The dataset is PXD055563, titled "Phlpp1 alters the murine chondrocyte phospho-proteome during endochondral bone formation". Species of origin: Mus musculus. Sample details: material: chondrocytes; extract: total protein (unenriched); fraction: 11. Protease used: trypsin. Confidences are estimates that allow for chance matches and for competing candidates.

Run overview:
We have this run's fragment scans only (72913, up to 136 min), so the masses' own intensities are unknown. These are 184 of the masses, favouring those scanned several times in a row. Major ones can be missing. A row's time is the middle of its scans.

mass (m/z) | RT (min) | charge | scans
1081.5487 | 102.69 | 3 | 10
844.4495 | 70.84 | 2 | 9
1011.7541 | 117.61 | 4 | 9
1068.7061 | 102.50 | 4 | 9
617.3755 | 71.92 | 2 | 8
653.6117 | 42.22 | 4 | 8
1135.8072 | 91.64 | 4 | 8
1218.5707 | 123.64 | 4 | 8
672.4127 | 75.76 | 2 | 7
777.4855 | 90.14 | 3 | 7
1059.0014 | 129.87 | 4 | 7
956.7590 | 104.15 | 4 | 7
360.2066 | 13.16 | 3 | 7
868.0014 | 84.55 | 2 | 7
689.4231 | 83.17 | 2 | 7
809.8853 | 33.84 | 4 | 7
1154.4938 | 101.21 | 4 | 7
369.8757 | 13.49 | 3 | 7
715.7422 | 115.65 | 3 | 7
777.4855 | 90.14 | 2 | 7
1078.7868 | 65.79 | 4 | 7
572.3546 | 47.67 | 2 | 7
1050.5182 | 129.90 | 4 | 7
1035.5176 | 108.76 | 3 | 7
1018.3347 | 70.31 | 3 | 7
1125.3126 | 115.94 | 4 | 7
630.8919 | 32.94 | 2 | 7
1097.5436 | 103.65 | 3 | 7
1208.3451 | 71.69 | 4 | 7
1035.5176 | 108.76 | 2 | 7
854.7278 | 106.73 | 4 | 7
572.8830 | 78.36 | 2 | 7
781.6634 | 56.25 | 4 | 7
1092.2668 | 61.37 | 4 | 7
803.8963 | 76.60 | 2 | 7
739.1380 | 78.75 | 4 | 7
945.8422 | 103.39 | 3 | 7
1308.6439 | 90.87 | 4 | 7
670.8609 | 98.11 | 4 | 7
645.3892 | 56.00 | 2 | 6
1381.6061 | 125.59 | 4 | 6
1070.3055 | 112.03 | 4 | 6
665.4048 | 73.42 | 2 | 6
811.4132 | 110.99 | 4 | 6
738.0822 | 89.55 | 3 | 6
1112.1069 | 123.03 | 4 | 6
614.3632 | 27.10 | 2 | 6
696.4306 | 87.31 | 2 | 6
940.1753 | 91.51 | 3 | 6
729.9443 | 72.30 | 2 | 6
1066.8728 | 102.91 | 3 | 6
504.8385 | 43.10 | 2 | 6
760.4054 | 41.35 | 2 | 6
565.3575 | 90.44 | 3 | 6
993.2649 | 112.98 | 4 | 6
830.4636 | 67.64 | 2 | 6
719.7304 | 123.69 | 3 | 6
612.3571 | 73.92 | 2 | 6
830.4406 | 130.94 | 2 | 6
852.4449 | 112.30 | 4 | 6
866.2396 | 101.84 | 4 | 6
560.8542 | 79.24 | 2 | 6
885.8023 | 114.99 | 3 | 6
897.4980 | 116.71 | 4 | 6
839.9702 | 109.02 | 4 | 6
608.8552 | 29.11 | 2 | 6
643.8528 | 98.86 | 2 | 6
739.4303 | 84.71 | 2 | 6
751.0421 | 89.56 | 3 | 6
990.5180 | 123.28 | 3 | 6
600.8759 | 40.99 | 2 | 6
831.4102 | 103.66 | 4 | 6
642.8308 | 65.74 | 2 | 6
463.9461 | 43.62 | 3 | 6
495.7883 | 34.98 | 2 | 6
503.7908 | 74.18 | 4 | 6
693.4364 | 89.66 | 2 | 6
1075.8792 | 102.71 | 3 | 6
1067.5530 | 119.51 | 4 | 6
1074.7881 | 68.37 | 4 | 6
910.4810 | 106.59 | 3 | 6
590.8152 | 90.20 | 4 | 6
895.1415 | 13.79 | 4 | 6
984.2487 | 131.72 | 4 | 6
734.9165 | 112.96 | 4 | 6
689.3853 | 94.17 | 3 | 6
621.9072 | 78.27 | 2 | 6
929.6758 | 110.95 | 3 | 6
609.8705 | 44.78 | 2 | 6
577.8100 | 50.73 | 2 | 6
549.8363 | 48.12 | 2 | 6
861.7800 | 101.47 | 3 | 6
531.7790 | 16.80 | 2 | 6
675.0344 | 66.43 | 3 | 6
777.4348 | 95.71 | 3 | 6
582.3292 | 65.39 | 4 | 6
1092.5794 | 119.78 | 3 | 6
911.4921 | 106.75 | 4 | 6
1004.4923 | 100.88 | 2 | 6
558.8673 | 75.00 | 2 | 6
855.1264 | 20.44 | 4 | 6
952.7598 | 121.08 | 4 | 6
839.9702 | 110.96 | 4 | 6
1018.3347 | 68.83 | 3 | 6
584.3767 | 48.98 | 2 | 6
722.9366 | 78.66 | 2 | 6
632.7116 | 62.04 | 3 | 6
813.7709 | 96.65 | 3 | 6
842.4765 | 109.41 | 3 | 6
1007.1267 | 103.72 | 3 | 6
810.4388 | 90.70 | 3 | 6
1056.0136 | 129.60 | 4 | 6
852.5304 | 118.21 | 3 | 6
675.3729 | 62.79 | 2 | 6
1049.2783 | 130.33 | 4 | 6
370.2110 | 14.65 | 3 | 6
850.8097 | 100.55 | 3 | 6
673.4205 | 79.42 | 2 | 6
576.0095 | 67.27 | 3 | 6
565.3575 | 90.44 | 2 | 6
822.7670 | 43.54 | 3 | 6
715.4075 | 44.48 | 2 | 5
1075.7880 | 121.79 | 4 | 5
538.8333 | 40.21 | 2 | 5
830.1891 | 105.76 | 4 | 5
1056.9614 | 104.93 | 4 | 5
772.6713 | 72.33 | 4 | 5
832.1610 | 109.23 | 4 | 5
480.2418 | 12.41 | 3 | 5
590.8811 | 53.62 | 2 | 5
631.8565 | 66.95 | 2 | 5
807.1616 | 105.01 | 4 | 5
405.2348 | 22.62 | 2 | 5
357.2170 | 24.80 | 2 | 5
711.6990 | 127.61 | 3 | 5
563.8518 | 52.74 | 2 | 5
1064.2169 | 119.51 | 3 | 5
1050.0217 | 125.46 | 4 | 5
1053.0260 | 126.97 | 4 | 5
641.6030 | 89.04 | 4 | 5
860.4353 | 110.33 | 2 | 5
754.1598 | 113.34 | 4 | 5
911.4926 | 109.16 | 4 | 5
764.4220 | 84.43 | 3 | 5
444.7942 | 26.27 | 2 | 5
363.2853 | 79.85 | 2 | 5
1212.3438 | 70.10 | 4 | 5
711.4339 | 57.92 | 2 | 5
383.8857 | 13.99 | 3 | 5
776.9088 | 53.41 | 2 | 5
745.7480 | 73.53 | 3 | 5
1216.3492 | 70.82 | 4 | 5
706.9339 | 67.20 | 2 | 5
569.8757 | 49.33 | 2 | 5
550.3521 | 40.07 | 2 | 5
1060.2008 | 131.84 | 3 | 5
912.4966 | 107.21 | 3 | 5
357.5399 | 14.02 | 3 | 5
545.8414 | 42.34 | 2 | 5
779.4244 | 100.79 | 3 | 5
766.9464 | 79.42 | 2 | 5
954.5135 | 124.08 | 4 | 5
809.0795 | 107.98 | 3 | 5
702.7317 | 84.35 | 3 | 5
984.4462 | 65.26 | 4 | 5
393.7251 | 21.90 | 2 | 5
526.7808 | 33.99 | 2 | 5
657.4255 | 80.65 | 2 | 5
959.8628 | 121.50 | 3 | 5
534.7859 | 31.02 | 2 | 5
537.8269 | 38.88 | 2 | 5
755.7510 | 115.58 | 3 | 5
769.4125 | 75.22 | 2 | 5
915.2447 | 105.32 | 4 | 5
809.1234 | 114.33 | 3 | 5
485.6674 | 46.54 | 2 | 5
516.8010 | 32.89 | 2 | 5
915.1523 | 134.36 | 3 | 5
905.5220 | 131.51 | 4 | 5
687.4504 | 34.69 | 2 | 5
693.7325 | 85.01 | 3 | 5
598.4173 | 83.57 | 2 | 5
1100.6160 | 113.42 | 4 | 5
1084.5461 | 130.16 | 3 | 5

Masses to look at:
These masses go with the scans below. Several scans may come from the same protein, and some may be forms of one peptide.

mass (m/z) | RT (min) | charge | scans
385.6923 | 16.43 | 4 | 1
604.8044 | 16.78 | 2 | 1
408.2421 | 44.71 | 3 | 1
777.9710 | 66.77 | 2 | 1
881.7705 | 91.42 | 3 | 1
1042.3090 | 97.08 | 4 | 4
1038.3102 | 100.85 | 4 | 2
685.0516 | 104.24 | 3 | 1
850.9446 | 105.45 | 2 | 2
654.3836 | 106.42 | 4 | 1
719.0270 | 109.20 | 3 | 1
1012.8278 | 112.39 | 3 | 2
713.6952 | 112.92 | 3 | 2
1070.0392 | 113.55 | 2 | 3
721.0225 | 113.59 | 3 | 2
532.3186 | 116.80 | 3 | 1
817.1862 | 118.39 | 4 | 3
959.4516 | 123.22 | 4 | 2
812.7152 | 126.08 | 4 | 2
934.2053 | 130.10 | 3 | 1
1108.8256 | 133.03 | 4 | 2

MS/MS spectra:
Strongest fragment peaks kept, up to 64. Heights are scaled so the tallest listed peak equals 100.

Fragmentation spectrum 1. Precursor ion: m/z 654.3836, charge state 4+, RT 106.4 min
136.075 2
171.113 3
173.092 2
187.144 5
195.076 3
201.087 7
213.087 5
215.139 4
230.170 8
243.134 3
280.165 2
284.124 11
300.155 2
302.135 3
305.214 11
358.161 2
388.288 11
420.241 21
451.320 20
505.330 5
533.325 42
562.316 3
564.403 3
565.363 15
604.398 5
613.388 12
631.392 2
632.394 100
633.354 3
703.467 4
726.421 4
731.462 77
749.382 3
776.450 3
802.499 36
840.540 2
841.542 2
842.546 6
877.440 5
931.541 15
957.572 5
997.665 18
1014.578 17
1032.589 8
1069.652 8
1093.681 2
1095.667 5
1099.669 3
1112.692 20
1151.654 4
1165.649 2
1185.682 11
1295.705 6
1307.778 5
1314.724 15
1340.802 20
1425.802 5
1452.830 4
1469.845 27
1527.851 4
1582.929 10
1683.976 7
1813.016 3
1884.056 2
Best match: (tmtpro)-DIVVAETLEDLDK(tmtpro)NK(tmtpro)
Estimated probability: 99%
Protein: Reticulocalbin-3 (Rcn3, Q8BH97)
Matched peaks: internal VA 171.113 | internal AE-CO 173.092 | internal TL-CO 187.144 | internal AE 201.087 | internal TL 215.139 | internal LE 243.134 | internal AET-H2O 284.124 | internal VAE 300.155 | internal AET 302.135 | intact tag 305.214 | internal LED 358.161 | b1 420.241 | y1 451.320 | a2 505.330 | b2 533.325 | y2 565.363 | a3 604.398 | y5++ 613.388 | b3 632.394 | a4 703.467 | y7-H2O++ 726.421 | b4 731.462 | internal DLDK(tmtpro) 776.450 | b5 802.499 | b6 931.541 | y3 997.665 | b7-H2O 1014.578 | b7 1032.589 | y4-NH3 1095.667 | y4 1112.692 | y6 1340.802 | y7-NH3 1452.830 | y7 1469.845 | y8 1582.929 | y9 1683.976 | y10 1813.016 | y11 1884.056

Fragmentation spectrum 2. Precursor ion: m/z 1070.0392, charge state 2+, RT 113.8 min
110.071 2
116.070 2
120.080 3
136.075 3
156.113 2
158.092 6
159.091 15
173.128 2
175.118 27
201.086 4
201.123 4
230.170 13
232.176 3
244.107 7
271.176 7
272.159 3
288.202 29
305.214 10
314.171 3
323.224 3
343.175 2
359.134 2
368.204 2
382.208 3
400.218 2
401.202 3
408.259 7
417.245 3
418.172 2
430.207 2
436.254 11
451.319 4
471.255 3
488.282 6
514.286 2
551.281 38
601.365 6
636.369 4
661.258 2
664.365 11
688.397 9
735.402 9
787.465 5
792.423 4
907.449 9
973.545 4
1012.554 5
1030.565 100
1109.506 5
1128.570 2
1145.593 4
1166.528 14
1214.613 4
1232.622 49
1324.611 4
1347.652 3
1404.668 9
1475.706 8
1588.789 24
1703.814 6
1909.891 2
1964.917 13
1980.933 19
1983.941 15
Best match: (tmtpro)-MDLAGDSDGWVSLAELR
Estimated probability: 99%
Protein: Reticulocalbin-3 (Rcn3, Q8BH97)
Matched peaks: y1-NH3 158.092 | Imm-W 159.091 | internal SL-CO 173.128 | y1 175.118 | internal AE 201.086 | internal SL 201.123 | internal GW 244.107 | y2-NH3 271.176 | internal SLA 272.159 | y2 288.202 | intact tag 305.214 | internal LAE 314.171 | internal GWV 343.175 | internal DGW 359.134 | y3-NH3 400.218 | internal SLAE 401.202 | a1 408.259 | y3 417.245 | internal GWVS 430.207 | b1 436.254 | y4-NH3 471.255 | y4 488.282 | b2 551.281 | y5 601.365 | a3 636.369 | b3 664.365 | y6 688.397 | b4 735.402 | y7 787.465 | b5 792.423 | b6 907.449 | y8 973.545 | y9-H2O 1012.554 | y9 1030.565 | b8 1109.506 | y10-NH3 1128.570 | y10 1145.593 | b9 1166.528 | y11-H2O 1214.613 | y11 1232.622 | y12 1347.652 | y13 1404.668 | y14 1475.706 | y15 1588.789 | y16 1703.814

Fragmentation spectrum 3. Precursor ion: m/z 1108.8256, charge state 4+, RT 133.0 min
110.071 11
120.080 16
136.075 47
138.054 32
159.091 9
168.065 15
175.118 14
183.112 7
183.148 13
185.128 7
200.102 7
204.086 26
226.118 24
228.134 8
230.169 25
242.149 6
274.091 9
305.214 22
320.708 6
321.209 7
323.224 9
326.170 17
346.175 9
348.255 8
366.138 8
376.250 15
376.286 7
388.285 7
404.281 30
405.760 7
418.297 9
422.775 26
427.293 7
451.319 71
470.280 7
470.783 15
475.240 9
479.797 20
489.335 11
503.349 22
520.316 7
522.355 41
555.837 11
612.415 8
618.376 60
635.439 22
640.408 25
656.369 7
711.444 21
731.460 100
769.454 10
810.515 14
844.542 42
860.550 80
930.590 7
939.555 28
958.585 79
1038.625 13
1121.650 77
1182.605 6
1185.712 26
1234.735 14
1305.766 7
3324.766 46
Best match: (tmtpro)-ALELLNYLAALNDDGDLTELGSM(ox)M(ox)AEFPLDPQLAK(tmtpro)
Estimated probability: 90%
Protein: ATP-dependent RNA helicase DHX15 (Dhx15, O35286)
Matched peaks: Imm-F 120.080 | Imm-Y 136.075 | internal LA 185.128 | internal PQ 226.118 | internal LN 228.134 | internal QL 242.149 | intact tag 305.214 | internal PLD 326.170 | a1 348.255 | b1 376.250 | y1 451.319 | b2 489.335 | y2 522.355 | b3 618.376 | y3 635.439 | b4 731.460 | b5 844.542 | y5 860.550 | a6 930.590 | b6 958.585 | b7 1121.650 | y8 1185.712 | b8 1234.735 | b9 1305.766

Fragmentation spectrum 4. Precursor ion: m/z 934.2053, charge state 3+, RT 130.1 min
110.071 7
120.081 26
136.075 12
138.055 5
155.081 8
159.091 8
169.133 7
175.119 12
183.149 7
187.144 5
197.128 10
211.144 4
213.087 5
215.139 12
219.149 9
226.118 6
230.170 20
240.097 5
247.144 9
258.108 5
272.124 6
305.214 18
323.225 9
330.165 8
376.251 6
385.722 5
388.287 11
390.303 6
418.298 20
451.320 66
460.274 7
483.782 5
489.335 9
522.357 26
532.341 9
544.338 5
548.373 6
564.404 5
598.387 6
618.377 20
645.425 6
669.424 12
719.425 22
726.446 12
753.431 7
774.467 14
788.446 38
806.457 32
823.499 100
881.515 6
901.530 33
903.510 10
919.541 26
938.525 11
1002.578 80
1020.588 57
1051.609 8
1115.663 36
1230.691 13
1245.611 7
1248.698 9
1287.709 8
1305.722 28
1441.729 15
Best match: (tmtpro)-IAETSLTIDGVVFVIDPGFAK(tmtpro)
Estimated probability: 99%
Protein: ATP-dependent RNA helicase DHX15 (Dhx15, O35286)
Matched peaks: Imm-F 120.081 | internal PG 155.081 | internal LT-CO 187.144 | internal LT-H2O 197.128 | internal DP 213.087 | internal LT 215.139 | internal VF-CO 219.149 | internal VF 247.144 | internal DGV 272.124 | intact tag 305.214 | internal TID 330.165 | a1 390.303 | b1 418.298 | y1 451.320 | b2 489.335 | y2 522.357 | b3 618.377 | y3 669.424 | b4 719.425 | y4 726.446 | b5-H2O 788.446 | b5 806.457 | y5 823.499 | b6-H2O 901.530 | b6 919.541 | y6 938.525 | b7-H2O 1002.578 | b7 1020.588 | y7 1051.609 | b8-H2O 1115.663 | b9-H2O 1230.691 | b9 1248.698 | b10-H2O 1287.709 | b10 1305.722

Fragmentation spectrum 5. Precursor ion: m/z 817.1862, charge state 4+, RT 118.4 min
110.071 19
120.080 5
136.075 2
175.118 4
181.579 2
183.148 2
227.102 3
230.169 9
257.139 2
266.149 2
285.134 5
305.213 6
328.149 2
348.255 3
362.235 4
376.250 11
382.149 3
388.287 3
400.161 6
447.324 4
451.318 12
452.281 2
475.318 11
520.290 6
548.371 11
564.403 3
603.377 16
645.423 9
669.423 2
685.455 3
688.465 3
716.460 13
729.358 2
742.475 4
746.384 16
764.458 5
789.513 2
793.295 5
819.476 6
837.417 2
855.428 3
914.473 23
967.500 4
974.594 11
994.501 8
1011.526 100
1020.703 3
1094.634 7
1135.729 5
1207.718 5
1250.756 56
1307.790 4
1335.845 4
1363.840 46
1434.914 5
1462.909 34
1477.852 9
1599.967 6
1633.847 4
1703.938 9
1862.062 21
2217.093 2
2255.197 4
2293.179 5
Best match: (tmtpro)-K(tmtpro)LGIDDLVHFDFMDPPAPETLMR
Estimated probability: 99%
Protein: ATP-dependent RNA helicase DHX15 (Dhx15, O35286)
Matched peaks: Imm-H 110.071 | Imm-F 120.080 | y1 175.118 | internal PE 227.102 | internal HF-CO 257.139 | internal PPA 266.149 | internal HF 285.134 | intact tag 305.213 | internal PET 328.149 | internal HFD 400.161 | y4 520.290 | y6-NH3 729.358 | y6 746.384 | y8 914.473 | y9-NH3 994.501 | y9 1011.526 | b4 1020.703 | b5 1135.729 | b6 1250.756 | a7 1335.845 | b7 1363.840 | a8 1434.914 | b8 1462.909 | b9 1599.967 | b11 1862.062 | b14 2255.197

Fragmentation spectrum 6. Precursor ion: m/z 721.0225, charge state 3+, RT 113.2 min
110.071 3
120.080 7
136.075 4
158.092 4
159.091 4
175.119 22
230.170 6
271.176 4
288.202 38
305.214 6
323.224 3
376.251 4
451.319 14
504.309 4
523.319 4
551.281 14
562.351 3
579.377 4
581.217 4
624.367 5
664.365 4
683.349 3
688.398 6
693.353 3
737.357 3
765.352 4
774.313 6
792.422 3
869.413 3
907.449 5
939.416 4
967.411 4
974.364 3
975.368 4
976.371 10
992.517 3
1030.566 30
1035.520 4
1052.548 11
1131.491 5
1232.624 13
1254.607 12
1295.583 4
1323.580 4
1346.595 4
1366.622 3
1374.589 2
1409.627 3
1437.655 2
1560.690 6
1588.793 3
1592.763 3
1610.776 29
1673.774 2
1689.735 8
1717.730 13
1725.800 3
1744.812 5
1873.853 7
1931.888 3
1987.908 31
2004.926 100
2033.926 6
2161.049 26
Against scan 2, the neutral mass is about 21.98 Da heavier. Shared peaks include that scan's b2, b3, b5, y1, y2, y6, y9 and y11. Moved by the same mass: that scan's b8 to 1131.491, y15 to 1610.776, y16 to 1725.800.
Best match: (tmtpro)-MDLAGDSDGWVSLAELR + a sodium ion in place of a proton (+21.982 Da) (site open)
Estimated probability: 90%
Protein: Reticulocalbin-3 (Rcn3, Q8BH97)
Matched peaks: y1-NH3 158.092 | Imm-W 159.091 | y1 175.119 | y2-NH3 271.176 | y2 288.202 | intact tag 305.214 | b2 551.281 | b3 664.365 | y6 688.398 | b5 792.422 | y9 1030.566 | b8 1131.491 | y11 1232.624 | a10 1346.595 | b10 1374.589 | y13-NH3 1409.627 | b12 1560.690 | y15-H2O 1592.763 | y15 1610.776 | b13 1673.774 | y16 1725.800 | b14 1744.812 | b15 1873.853 | parent 2161.049

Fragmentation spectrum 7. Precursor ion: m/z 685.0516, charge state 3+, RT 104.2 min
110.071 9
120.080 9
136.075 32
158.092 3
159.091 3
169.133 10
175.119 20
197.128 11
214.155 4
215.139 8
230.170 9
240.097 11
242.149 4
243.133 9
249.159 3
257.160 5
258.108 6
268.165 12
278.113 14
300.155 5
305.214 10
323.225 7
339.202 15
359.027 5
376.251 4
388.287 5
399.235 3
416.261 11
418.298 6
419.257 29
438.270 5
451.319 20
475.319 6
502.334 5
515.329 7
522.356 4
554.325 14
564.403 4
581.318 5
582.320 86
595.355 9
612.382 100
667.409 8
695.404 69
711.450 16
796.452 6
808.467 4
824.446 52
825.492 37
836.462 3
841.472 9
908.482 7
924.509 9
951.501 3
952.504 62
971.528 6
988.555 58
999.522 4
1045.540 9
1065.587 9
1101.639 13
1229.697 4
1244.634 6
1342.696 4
Best match: (tmtpro)-NYLEQIYNVPVAAVR
Estimated probability: 99%
Protein: Large ribosomal subunit protein uL23m (Mrpl23, O35972)
Matched peaks: Imm-Y 136.075 | y1-NH3 158.092 | internal VP-CO 169.133 | y1 175.119 | internal VP 197.128 | internal QI-CO 214.155 | internal LE-CO 215.139 | internal EQ-H2O 240.097 | internal QI 242.149 | internal LE 243.133 | y2-NH3 257.160 | internal EQ 258.108 | internal PVA 268.165 | internal YN 278.113 | intact tag 305.214 | internal PVAA 339.202 | y4-NH3 399.235 | y4 416.261 | b1 419.257 | internal PVAAV 438.270 | y5 515.329 | a2 554.325 | b2 582.320 | y6-NH3 595.355 | y6 612.382 | a3 667.409 | b3 695.404 | y7 711.450 | a4 796.452 | y8-NH3 808.467 | b4 824.446 | y8 825.492 | a5 924.509 | b5 952.504 | y9-NH3 971.528 | y9 988.555 | b6 1065.587 | y10 1101.639 | y11 1229.697 | b8 1342.696

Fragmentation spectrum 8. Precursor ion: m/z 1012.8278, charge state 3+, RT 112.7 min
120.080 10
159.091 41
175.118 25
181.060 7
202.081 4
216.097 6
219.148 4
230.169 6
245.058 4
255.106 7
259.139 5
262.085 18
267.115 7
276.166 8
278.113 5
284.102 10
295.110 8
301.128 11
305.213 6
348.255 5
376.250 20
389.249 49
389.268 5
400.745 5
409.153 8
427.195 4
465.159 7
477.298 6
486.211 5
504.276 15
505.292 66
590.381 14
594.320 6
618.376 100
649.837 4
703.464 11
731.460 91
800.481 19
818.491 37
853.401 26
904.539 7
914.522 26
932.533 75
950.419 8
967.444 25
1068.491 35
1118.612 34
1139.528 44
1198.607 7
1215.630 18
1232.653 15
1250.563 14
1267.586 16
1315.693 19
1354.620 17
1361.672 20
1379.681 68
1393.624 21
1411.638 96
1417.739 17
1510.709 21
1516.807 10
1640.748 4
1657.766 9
Best match: (tmtpro)-AEILSNWNM(ox)FVGSQATNYGEDLTR
Estimated probability: 99%
Protein: Reticulocalbin-3 (Rcn3, Q8BH97)
Matched peaks: Imm-F 120.080 | Imm-W 159.091 | y1 175.118 | internal SN 202.081 | internal SQ 216.097 | y2-NH3 259.139 | internal NM(ox) 262.085 | internal M(ox)F-CO 267.115 | y2 276.166 | internal NY 278.113 | internal M(ox)F 295.110 | internal NW 301.128 | intact tag 305.213 | a1 348.255 | b1 376.250 | y3 389.249 | internal NM(ox)F 409.153 | internal YGED 465.159 | a2 477.298 | y4 504.276 | b2 505.292 | a3 590.381 | b3 618.376 | a4 703.464 | b4 731.460 | b5-H2O 800.481 | b5 818.491 | y7 853.401 | a6 904.539 | b6-H2O 914.522 | b6 932.533 | y8-NH3 950.419 | y8 967.444 | y9 1068.491 | b7 1118.612 | y10 1139.528 | b8-NH3 1215.630 | b8 1232.653 | y11-NH3 1250.563 | y11 1267.586 | b9-CH4SO 1315.693 | y12 1354.620 | b9-H2O 1361.672 | b9 1379.681 | y13-H2O 1393.624 | y13 1411.638 | y14 1510.709 | y15-NH3 1640.748 | y15 1657.766

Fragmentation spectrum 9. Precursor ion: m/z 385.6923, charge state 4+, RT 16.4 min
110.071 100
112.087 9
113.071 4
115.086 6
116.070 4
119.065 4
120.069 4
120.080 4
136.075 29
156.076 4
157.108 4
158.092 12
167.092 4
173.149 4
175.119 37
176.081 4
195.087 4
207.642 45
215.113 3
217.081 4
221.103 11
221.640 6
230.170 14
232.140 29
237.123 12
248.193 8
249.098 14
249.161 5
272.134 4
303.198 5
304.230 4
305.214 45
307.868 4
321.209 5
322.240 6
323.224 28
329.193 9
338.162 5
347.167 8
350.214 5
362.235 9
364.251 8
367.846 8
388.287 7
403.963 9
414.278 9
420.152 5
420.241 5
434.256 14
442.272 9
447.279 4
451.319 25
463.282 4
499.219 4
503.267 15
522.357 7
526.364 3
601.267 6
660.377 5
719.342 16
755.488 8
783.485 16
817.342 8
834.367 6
Best match: (tmtpro)-HTYDTDRDGR
Estimated probability: 99%
Protein: Reticulocalbin-3 (Rcn3, Q8BH97)
Matched peaks: Imm-H 110.071 | Imm-R-NH3 112.087 | Imm-Y 136.075 | y1-H2O 157.108 | y1-NH3 158.092 | y1 175.119 | y2-NH3 215.113 | internal DT 217.081 | b1++ 221.640 | y2 232.140 | internal DR 272.134 | intact tag 305.214 | y3 347.167 | a1 414.278 | b1 442.272 | y8++ 499.219 | y4 503.267 | y5-NH3 601.267 | y6 719.342 | y7-NH3 817.342 | y7 834.367

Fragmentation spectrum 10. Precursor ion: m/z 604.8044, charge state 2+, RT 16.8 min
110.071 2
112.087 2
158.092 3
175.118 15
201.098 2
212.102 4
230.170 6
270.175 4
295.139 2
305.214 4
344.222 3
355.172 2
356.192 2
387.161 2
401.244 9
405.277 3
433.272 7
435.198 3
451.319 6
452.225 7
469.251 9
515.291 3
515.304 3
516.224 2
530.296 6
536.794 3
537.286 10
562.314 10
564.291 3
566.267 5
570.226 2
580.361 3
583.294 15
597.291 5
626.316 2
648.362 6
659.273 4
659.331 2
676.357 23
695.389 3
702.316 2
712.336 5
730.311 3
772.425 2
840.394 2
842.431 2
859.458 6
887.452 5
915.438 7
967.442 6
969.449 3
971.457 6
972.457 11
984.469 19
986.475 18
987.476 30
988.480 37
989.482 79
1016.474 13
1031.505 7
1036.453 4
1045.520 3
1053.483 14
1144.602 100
Best match: (tmtpro)-QENPNM(ox)R
Estimated probability: 90%
Protein: Coiled-coil domain-containing protein 124 (Ccdc124, Q9D8X2)
Matched peaks: Imm-R-NH3 112.087 | y1-NH3 158.092 | y1 175.118 | intact tag 305.214 | a1 405.277 | b1 433.272 | y4-CH4SO 469.251 | y4-NH3 516.224 | b2 562.314 | y5-CH4SO 583.294 | a3 648.362 | b3-NH3 659.331 | b3 676.357 | y6-CH4SO 712.336 | a5 859.458 | b5 887.452 | b6-H2O 1016.474

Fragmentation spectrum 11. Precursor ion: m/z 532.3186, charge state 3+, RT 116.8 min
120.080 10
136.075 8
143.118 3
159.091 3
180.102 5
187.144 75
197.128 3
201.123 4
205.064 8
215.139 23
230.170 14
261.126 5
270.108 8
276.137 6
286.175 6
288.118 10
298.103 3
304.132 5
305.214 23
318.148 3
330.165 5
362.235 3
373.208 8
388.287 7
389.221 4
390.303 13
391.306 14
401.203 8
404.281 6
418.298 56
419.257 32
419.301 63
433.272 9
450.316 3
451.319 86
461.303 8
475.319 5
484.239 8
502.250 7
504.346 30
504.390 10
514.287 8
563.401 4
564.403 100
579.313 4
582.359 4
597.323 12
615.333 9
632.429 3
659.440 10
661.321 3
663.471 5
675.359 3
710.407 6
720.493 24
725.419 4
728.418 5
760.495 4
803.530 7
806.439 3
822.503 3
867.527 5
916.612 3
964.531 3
Best match: TLATDILM(ox)GVLK(tmtpro)
Estimated probability: 99%
Protein: ATP-dependent RNA helicase DHX15 (Dhx15, O35286)
Matched peaks: a2 187.144 | b2-H2O 197.128 | internal M(ox)G 205.064 | b2 215.139 | internal LM(ox) 261.126 | internal ATD-H2O 270.108 | b3 286.175 | internal ATD 288.118 | internal M(ox)GV 304.132 | intact tag 305.214 | internal LM(ox)G 318.148 | internal TDI 330.165 | internal LATD 401.203 | y1 451.319 | b5-H2O 484.239 | b5 502.250 | y2 564.403 | b6-H2O 597.323 | b6 615.333 | y3 663.471 | b7-H2O 710.407 | y4 720.493 | b7 728.418 | y5-CH4SO 803.530 | y5 867.527 | y6-CH4SO 916.612

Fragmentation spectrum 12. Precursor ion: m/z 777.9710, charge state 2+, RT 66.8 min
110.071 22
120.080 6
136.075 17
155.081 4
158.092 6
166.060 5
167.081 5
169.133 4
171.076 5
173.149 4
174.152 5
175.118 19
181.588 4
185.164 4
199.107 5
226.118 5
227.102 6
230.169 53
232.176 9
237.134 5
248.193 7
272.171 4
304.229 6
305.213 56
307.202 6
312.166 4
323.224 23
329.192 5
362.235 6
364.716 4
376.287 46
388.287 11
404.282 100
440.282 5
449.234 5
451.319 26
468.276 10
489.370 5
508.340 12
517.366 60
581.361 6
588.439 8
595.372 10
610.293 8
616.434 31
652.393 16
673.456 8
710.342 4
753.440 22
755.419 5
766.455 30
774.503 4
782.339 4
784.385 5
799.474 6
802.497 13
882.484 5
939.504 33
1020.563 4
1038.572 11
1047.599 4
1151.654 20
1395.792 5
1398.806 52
Best match: (tmtpro)-VLVGETGSGK(tmtpro)
Estimated probability: 99%
Protein: ATP-dependent RNA helicase DHX15 (Dhx15, O35286)
Matched peaks: intact tag 305.213 | a1 376.287 | b1 404.282 | y1 451.319 | a2 489.370 | y2 508.340 | b2 517.366 | a3 588.439 | y3 595.372 | b3 616.434 | y4 652.393 | b4 673.456 | y5 753.440 | a5 774.503 | b5 802.497 | y6 882.484 | y7 939.504 | y8-H2O 1020.563 | y8 1038.572 | b8 1047.599 | y9 1151.654

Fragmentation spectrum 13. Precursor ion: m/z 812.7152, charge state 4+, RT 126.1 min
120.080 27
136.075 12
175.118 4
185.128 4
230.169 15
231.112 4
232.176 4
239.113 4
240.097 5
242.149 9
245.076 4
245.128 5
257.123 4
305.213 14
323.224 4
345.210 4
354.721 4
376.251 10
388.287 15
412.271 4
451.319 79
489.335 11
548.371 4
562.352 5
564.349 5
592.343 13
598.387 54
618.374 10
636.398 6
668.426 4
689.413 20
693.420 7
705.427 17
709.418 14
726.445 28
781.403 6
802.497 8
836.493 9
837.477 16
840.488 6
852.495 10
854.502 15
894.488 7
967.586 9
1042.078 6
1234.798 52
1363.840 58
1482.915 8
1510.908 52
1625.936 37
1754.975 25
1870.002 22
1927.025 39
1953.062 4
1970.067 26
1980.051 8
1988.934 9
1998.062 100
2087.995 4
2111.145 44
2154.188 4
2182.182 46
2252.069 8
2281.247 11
Best match: (tmtpro)-AIEALK(tmtpro)EFN(deam)EDGALAVLQQFK(tmtpro)
Estimated probability: 98%
Protein: Heterogeneous nuclear ribonucleoprotein Q (Syncrip, Q7TMK9)
Matched peaks: Imm-F 120.080 | internal AL 185.128 | internal LQ 242.149 | internal N(deam)E 245.076 | internal QQ 257.123 | intact tag 305.213 | b1 376.251 | y1 451.319 | b2 489.335 | internal K(tmtpro)E 562.352 | y2 598.387 | b3 618.374 | b4 689.413 | y3-NH3 709.418 | y3 726.445 | b5 802.497 | y4-H2O 836.493 | y4-NH3 837.477 | y4 854.502 | y5 967.586 | b6 1234.798 | b7 1363.840 | a8 1482.915 | b8 1510.908 | b9 1625.936 | b10 1754.975 | b11 1870.002 | b12 1927.025 | a13 1970.067 | b13-H2O 1980.051 | b13 1998.062 | b14 2111.145 | a15 2154.188 | b15 2182.182 | b16 2281.247

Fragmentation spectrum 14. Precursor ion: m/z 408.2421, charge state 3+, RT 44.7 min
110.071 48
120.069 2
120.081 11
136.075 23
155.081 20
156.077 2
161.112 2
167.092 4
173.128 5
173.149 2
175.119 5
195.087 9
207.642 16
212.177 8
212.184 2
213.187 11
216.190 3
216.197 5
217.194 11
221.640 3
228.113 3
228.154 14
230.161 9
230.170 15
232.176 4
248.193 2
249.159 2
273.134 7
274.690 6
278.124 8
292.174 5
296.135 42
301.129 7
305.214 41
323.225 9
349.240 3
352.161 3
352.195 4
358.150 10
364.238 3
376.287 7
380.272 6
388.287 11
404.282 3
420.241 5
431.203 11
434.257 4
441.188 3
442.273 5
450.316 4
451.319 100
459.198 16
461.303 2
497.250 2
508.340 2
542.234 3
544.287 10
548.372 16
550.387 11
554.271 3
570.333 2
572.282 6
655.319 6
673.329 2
Best match: TGHYLTVK(tmtpro)
Estimated probability: 99%
Protein: ATP-dependent RNA helicase DHX15 (Dhx15, O35286)
Matched peaks: Imm-H 110.071 | Imm-Y 136.075 | internal GH-CO 167.092 | internal GH 195.087 | internal HY-CO 273.134 | b3-H2O 278.124 | b3 296.135 | internal HY 301.129 | intact tag 305.214 | internal GHY 358.150 | a4 431.203 | b4-H2O 441.188 | y1 451.319 | b4 459.198 | a5 544.287 | y2 550.387 | b5-H2O 554.271 | b5 572.282 | b6-H2O 655.319 | b6 673.329

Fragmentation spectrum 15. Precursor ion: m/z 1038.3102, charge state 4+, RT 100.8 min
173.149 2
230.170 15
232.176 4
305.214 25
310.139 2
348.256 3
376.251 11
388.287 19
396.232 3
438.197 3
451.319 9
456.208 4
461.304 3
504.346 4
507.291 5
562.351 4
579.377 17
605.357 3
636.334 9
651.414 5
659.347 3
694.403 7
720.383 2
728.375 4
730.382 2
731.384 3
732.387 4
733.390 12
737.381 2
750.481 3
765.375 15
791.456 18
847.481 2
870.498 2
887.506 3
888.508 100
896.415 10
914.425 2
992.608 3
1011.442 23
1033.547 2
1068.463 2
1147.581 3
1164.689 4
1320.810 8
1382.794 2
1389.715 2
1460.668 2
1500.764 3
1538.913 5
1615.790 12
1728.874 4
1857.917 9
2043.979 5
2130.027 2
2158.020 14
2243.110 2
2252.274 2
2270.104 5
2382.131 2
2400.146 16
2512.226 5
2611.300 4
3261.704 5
Best match: (tmtpro)-AMEEMN(deam)GK(tmtpro)DLEGENIEIVFAK(tmtpro)PPDQK(tmtpro)
Estimated probability: 99%
Protein: Heterogeneous nuclear ribonucleoprotein Q (Syncrip, Q7TMK9)
Matched peaks: intact tag 305.214 | internal PPD 310.139 | a1 348.256 | b1 376.251 | y4++ 396.232 | internal PPDQ 438.197 | y1 451.319 | internal AK(tmtpro) 504.346 | b2 507.291 | y2-NH3 562.351 | y2 579.377 | internal N(deam)GK(tmtpro) 605.357 | b3 636.334 | internal FAK(tmtpro) 651.414 | y3 694.403 | internal N(deam)GK(tmtpro)D 720.383 | a4 737.381 | internal VFAK(tmtpro) 750.481 | b4 765.375 | y4 791.456 | y5-H2O 870.498 | y5 888.508 | b5 896.415 | b6 1011.442 | b7 1068.463 | y6 1320.810 | b8 1500.764 | y8 1538.913 | b9 1615.790 | b10 1728.874 | b11 1857.917 | b13 2043.979 | a14 2130.027 | b14 2158.020 | b16-H2O 2382.131 | b16 2400.146

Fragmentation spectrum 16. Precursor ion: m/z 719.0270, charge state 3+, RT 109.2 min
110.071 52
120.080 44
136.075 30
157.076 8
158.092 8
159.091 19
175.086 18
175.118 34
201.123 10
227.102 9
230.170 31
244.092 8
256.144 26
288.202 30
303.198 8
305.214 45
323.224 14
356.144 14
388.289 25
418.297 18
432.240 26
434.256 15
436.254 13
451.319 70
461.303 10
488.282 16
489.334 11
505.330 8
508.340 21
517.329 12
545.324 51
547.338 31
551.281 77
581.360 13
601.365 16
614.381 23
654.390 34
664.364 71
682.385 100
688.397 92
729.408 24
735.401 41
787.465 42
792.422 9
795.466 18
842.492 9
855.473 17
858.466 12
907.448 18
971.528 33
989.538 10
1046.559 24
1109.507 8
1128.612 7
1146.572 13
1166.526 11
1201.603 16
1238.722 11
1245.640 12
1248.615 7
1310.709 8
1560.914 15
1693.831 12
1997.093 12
Against scan 2, this peptide measures about 16.00 Da heavier. Recurring here: scan 2's b8, b9, y1, y2, y4, y5, y6 and y7. Moved by the same mass: that scan's y8 to 989.538, y9 to 1046.559, y11 to 1248.615.
Best match: (tmtpro)-MDLAGDSDGW(ox)VSLAELR
Estimated probability: 90%
Protein: Reticulocalbin-3 (Rcn3, Q8BH97)
Matched peaks: y1-NH3 158.092 | Imm-W 159.091 | y1 175.118 | internal AGD 244.092 | y2 288.202 | intact tag 305.214 | b1 436.254 | y4 488.282 | b2 551.281 | y5 601.365 | b3 664.364 | y6 688.397 | b4 735.401 | y7 787.465 | b5 792.422 | b6 907.448 | y8-H2O 971.528 | y8 989.538 | y9 1046.559 | b8 1109.507 | b9 1166.526 | y11 1248.615

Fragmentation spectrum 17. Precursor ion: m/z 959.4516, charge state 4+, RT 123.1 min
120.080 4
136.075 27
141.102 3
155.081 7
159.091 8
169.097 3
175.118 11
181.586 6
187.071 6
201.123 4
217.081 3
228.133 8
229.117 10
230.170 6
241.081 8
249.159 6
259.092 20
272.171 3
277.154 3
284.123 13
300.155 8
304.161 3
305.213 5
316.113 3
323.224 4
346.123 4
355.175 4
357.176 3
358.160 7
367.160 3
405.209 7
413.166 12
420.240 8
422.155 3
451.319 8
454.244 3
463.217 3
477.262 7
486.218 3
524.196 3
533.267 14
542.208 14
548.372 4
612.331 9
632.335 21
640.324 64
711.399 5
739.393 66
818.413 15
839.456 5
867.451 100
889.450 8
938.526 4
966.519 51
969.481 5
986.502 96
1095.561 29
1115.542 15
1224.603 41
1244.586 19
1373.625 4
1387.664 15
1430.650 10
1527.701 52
Best match: (tmtpro)-DGYVQVEEYIADLYSEEPGEEEPAWVQTER
Estimated probability: 99%
Protein: Reticulocalbin-3 (Rcn3, Q8BH97)
Matched peaks: Imm-Y 136.075 | internal PA-CO 141.102 | internal PG 155.081 | Imm-W 159.091 | internal PA 169.097 | y1 175.118 | internal AD 187.071 | internal VE-CO 201.123 | internal SE 217.081 | internal VQ 228.133 | internal VE 229.117 | internal EE-H2O 241.081 | internal YI-CO 249.159 | internal EE 259.092 | internal YI 277.154 | internal EPG 284.123 | internal IAD 300.155 | y2 304.161 | intact tag 305.213 | internal GEE 316.113 | internal SEE 346.123 | internal PAW 355.175 | internal QVE 357.176 | internal VEE 358.160 | y3 405.209 | internal EEPG 413.166 | b1 420.240 | internal EEY 422.155 | internal PAWV 454.244 | internal YIAD 463.217 | b2 477.262 | internal QVEE 486.218 | y4 533.267 | internal PGEEE 542.208 | a3 612.331 | y5 632.335 | b3 640.324 | a4 711.399 | b4 739.393 | y6 818.413 | a5 839.456 | b5 867.451 | y7 889.450 | a6 938.526 | b6 966.519 | y8-NH3 969.481 | y8 986.502 | b7 1095.561 | y9 1115.542 | b8 1224.603 | y10 1244.586 | y11 1373.625 | b9 1387.664 | y12 1430.650 | y13 1527.701

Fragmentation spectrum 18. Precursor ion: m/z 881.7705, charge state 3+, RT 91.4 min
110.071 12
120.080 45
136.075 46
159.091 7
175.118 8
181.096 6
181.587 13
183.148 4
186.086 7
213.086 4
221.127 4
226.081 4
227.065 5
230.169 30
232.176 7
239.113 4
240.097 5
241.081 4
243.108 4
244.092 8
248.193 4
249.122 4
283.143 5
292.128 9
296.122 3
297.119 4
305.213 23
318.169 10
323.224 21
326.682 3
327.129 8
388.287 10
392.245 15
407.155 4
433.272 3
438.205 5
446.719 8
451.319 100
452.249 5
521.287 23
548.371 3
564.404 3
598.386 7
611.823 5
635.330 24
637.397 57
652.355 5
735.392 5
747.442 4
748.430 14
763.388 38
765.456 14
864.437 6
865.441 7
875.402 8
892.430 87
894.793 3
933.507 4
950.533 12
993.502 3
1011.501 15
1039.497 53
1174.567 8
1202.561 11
Best match: (tmtpro)-SENQEFYQDTFGQQWK(tmtpro)
Estimated probability: 99%
Protein: Heterogeneous nuclear ribonucleoprotein Q (Syncrip, Q7TMK9)
Matched peaks: Imm-F 120.080 | Imm-Y 136.075 | Imm-W 159.091 | internal GQ 186.086 | internal TF-CO 221.127 | internal EN-H2O 226.081 | internal NQ 243.108 | internal EN 244.092 | internal TF 249.122 | internal YQ 292.128 | intact tag 305.213 | b1 392.245 | internal YQD 407.155 | y1 451.319 | b2 521.287 | b3 635.330 | y2 637.397 | a4 735.392 | y3-H2O 747.442 | y3-NH3 748.430 | b4 763.388 | y3 765.456 | a5 864.437 | a5 isotope 865.441 | b5-NH3 875.402 | b5 892.430 | y5-NH3 933.507 | y5 950.533 | a6 1011.501 | b6 1039.497 | a7 1174.567 | b7 1202.561

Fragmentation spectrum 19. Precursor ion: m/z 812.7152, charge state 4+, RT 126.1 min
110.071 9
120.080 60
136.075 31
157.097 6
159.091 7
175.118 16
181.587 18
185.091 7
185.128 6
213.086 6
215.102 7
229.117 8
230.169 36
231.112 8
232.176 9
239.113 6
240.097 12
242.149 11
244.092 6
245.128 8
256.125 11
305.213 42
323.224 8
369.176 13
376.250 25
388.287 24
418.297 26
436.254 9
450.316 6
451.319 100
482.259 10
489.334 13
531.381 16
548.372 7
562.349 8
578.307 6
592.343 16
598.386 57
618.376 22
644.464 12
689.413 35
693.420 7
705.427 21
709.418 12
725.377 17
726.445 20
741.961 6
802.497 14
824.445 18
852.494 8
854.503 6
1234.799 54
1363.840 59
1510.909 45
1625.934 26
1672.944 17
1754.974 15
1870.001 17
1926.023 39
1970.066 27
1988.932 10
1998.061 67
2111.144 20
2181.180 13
The same precursor as scan 13 and at about the same time. Recurring here: scan 13's b10, b11, b13, b14, y1, y2, y3 and y4.
Best match: (tmtpro)-AIEALK(tmtpro)EFN(deam)EDGALAVLQQFK(tmtpro)
Estimated probability: 98%
Protein: Heterogeneous nuclear ribonucleoprotein Q (Syncrip, Q7TMK9)
Matched peaks: Imm-F 120.080 | internal AL 185.128 | internal LQ 242.149 | internal DGA 244.092 | intact tag 305.213 | b1 376.250 | y1 451.319 | b2 489.334 | internal K(tmtpro)E 562.349 | y2 598.386 | b3 618.376 | b4 689.413 | y3-NH3 709.418 | y3 726.445 | b5 802.497 | internal K(tmtpro)EFN(deam) 824.445 | y4 854.503 | b6 1234.799 | b7 1363.840 | b8 1510.909 | b9 1625.934 | b10 1754.974 | b11 1870.001 | a13 1970.066 | b13 1998.061 | b14 2111.144

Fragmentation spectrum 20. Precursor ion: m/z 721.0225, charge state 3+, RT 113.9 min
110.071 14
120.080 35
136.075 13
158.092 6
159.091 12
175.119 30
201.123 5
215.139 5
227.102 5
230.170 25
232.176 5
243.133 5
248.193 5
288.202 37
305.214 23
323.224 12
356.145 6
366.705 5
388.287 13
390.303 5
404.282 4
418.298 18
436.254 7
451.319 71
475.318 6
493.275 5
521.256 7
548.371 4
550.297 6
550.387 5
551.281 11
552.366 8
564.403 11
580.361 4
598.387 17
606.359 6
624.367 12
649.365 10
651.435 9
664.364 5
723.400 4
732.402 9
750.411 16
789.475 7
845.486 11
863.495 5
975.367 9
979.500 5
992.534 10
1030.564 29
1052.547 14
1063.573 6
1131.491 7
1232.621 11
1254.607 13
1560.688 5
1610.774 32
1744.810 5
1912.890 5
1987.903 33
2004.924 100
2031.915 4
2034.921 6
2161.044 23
Same precursor as scan 6. A modification may sit on another residue here, which would move the fragments between the two sites. The peaks in common include that scan's b3, b8, b12, b14, y1, y2, y9 and y15.
Best match: (tmtpro)-MDLAGDSDGWVSLAELR plus a sodium ion in place of a proton (+21.982 Da), site not determined
Estimated probability: 90%
Protein: Reticulocalbin-3 (Rcn3, Q8BH97)
Matched peaks: y1-NH3 158.092 | Imm-W 159.091 | y1 175.119 | y2 288.202 | intact tag 305.214 | b1 436.254 | b2 551.281 | b3 664.364 | y9 1030.564 | b8 1131.491 | y11 1254.607 | b12 1560.688 | y15 1610.774 | b14 1744.810 | parent 2161.044

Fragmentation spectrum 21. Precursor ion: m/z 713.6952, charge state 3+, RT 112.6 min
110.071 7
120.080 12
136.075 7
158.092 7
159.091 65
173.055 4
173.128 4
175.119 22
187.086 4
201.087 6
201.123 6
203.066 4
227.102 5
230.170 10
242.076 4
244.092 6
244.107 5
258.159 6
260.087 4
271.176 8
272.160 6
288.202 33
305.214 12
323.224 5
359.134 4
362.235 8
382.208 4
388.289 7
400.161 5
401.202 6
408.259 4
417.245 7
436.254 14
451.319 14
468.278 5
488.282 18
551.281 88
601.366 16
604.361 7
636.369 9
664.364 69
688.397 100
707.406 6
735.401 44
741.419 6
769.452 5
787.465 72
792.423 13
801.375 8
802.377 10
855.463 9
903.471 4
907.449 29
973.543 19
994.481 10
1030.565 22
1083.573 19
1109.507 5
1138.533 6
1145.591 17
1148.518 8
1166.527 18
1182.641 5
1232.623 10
The same neutral mass as scan 2, in a different charge state. The peaks in common include that scan's y4, y5, y6, y7, y8, y9, y10 and y11.
Best match: (tmtpro)-MDLAGDSDGWVSLAELR
Estimated probability: 99%
Protein: Reticulocalbin-3 (Rcn3, Q8BH97)
Matched peaks: y1-NH3 158.092 | Imm-W 159.091 | internal GD 173.055 | internal SL-CO 173.128 | y1 175.119 | internal AE 201.087 | internal SL 201.123 | internal DS 203.066 | internal GDS-H2O 242.076 | internal AGD 244.092 | internal GW 244.107 | internal GDS 260.087 | y2-NH3 271.176 | internal SLA 272.160 | y2 288.202 | intact tag 305.214 | internal DGW 359.134 | internal SLAE 401.202 | a1 408.259 | y3 417.245 | b1 436.254 | y4 488.282 | b2 551.281 | y5 601.366 | a3 636.369 | b3 664.364 | y6 688.397 | a4 707.406 | b4 735.401 | y7-H2O 769.452 | y7 787.465 | b5 792.423 | b6 907.449 | y8 973.543 | b7 994.481 | y9 1030.565 | b8 1109.507 | a9 1138.533 | y10 1145.591 | b9-H2O 1148.518 | b9 1166.527 | y11 1232.623

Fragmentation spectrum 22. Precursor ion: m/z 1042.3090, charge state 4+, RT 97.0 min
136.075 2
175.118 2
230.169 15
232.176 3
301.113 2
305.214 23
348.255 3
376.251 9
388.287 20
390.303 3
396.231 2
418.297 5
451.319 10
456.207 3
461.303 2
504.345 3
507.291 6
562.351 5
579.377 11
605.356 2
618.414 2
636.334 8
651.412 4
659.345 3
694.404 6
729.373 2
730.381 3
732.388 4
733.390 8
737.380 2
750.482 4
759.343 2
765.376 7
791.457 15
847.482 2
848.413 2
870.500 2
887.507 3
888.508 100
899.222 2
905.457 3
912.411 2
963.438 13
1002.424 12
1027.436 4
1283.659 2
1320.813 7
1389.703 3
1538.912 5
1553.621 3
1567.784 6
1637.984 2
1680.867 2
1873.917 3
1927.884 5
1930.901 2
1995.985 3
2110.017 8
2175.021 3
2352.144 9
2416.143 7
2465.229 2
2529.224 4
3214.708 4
Compared with scan 15, the neutral mass is about 16.00 Da heavier. The peaks in common include scan 15's y1, y2, y3, y4, y4++, y5, y6 and y8. Moved by the same mass: that scan's b5 to 912.411, b6 to 1027.436, b11 to 1873.917, b16 to 2416.143.
Best match: (tmtpro)-AMEEM(ox)N(deam)GK(tmtpro)DLEGENIEIVFAK(tmtpro)PPDQK(tmtpro)
Estimated probability: 98%
Protein: Heterogeneous nuclear ribonucleoprotein Q (Syncrip, Q7TMK9)
Matched peaks: internal GEN 301.113 | intact tag 305.214 | a1 348.255 | b1 376.251 | y4++ 396.231 | y1 451.319 | internal AK(tmtpro) 504.345 | b2 507.291 | y2-NH3 562.351 | y2 579.377 | internal N(deam)GK(tmtpro) 605.356 | b3 636.334 | internal FAK(tmtpro) 651.412 | y3 694.404 | a4 737.380 | internal VFAK(tmtpro) 750.482 | b4 765.376 | y4 791.457 | b5-CH4SO 848.413 | y5-H2O 870.500 | y5 888.508 | b5 912.411 | b6-CH4SO 963.438 | b6 1027.436 | y6 1320.813 | y8 1538.912 | b9-CH4SO 1567.784 | y9 1637.984 | b10-CH4SO 1680.867 | b11 1873.917 | b13-CH4SO 1995.985 | b14-CH4SO 2110.017 | b16-CH4SO 2352.144 | b16 2416.143 | b17-CH4SO 2465.229 | b17 2529.224 | b21-CH4SO 3214.708

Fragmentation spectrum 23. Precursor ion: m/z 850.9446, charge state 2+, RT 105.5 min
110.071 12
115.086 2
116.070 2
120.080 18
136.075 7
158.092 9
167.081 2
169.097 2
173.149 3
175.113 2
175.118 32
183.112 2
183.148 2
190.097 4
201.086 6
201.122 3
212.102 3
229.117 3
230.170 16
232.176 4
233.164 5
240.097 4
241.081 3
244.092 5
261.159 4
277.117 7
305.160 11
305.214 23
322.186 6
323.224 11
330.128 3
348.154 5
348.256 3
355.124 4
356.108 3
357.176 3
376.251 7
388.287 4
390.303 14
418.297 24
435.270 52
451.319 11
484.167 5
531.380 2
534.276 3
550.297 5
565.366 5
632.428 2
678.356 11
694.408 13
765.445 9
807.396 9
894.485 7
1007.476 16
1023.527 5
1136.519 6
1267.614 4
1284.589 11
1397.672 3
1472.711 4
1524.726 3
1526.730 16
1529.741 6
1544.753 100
Best match: (tmtpro)-LFEAEEQDLFR
Estimated probability: 99%
Protein: EH domain-containing protein 3 (Ehd3, Q9QXY6)
Matched peaks: Imm-F 120.080 | y1-NH3 158.092 | y1 175.118 | internal EA 201.086 | internal DL-CO 201.122 | internal DL 229.117 | internal LF-CO 233.164 | internal QD 244.092 | internal LF 261.159 | internal FE 277.117 | y2-NH3 305.160 | intact tag 305.214 | y2 322.186 | internal EAE 330.128 | internal FEA 348.154 | internal QDL 357.176 | a1 390.303 | b1 418.297 | y3 435.270 | y4 550.297 | b2 565.366 | y5 678.356 | b3 694.408 | b4 765.445 | y6 807.396 | b5 894.485 | y8 1007.476 | b6 1023.527 | y9 1136.519

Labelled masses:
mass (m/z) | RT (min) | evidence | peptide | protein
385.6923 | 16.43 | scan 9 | (tmtpro)-HTYDTDRDGR | Rcn3
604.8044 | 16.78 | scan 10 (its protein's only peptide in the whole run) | (tmtpro)-QENPNM(ox)R | Ccdc124 (rests on one peptide)
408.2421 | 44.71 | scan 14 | TGHYLTVK(tmtpro) | Dhx15
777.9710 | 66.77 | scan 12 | (tmtpro)-VLVGETGSGK(tmtpro) | Dhx15
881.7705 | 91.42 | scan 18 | (tmtpro)-SENQEFYQDTFGQQWK(tmtpro) | Syncrip
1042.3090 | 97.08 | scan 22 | (tmtpro)-AMEEM(ox)N(deam)GK(tmtpro)DLEGENIEIVFAK(tmtpro)PPDQK(tmtpro) | Syncrip
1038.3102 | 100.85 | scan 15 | (tmtpro)-AMEEMN(deam)GK(tmtpro)DLEGENIEIVFAK(tmtpro)PPDQK(tmtpro) | Syncrip
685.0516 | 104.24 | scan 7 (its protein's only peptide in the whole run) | (tmtpro)-NYLEQIYNVPVAAVR | Mrpl23 (rests on one peptide)
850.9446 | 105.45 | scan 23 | (tmtpro)-LFEAEEQDLFR | Ehd3
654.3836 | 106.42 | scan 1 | (tmtpro)-DIVVAETLEDLDK(tmtpro)NK(tmtpro) | Rcn3
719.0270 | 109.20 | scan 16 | (tmtpro)-MDLAGDSDGW(ox)VSLAELR | Rcn3
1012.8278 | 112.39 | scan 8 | (tmtpro)-AEILSNWNM(ox)FVGSQATNYGEDLTR | Rcn3
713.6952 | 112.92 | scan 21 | (tmtpro)-MDLAGDSDGWVSLAELR | Rcn3
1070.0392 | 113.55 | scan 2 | (tmtpro)-MDLAGDSDGWVSLAELR | Rcn3
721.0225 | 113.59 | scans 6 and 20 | (tmtpro)-MDLAGDSDGWVSLAELR with a sodium ion in place of a proton (+21.982 Da) (unlocalised) | Rcn3
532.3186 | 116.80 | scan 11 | TLATDILM(ox)GVLK(tmtpro) | Dhx15
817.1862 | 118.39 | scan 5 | (tmtpro)-K(tmtpro)LGIDDLVHFDFMDPPAPETLMR | Dhx15
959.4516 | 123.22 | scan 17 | (tmtpro)-DGYVQVEEYIADLYSEEPGEEEPAWVQTER | Rcn3
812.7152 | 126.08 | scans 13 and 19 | (tmtpro)-AIEALK(tmtpro)EFN(deam)EDGALAVLQQFK(tmtpro) | Syncrip
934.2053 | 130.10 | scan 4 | (tmtpro)-IAETSLTIDGVVFVIDPGFAK(tmtpro) | Dhx15
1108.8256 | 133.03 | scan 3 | (tmtpro)-ALELLNYLAALNDDGDLTELGSM(ox)M(ox)AEFPLDPQLAK(tmtpro) | Dhx15

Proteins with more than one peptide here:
- Scans 1, 2, 6, 8, 9, 16, 17, 20 and 21: 5 peptides of Reticulocalbin-3 (Rcn3, Q8BH97). These scans cover residues 87-103, 123-132, 202-246 and 300-323 of its 328 residues.
- Scans 3, 4, 5, 11, 12 and 14: 6 peptides of ATP-dependent RNA helicase DHX15 (Dhx15, O35286). These scans cover residues 157-166, 266-277, 423-443, 516-573 and 707-714 of its 795 residues.
- Scans 13, 15, 18, 19 and 22: 3 peptides of Heterogeneous nuclear ribonucleoprotein Q (Syncrip, Q7TMK9). These scans cover residues 61-81, 387-412 and 608-623 of its 623 residues.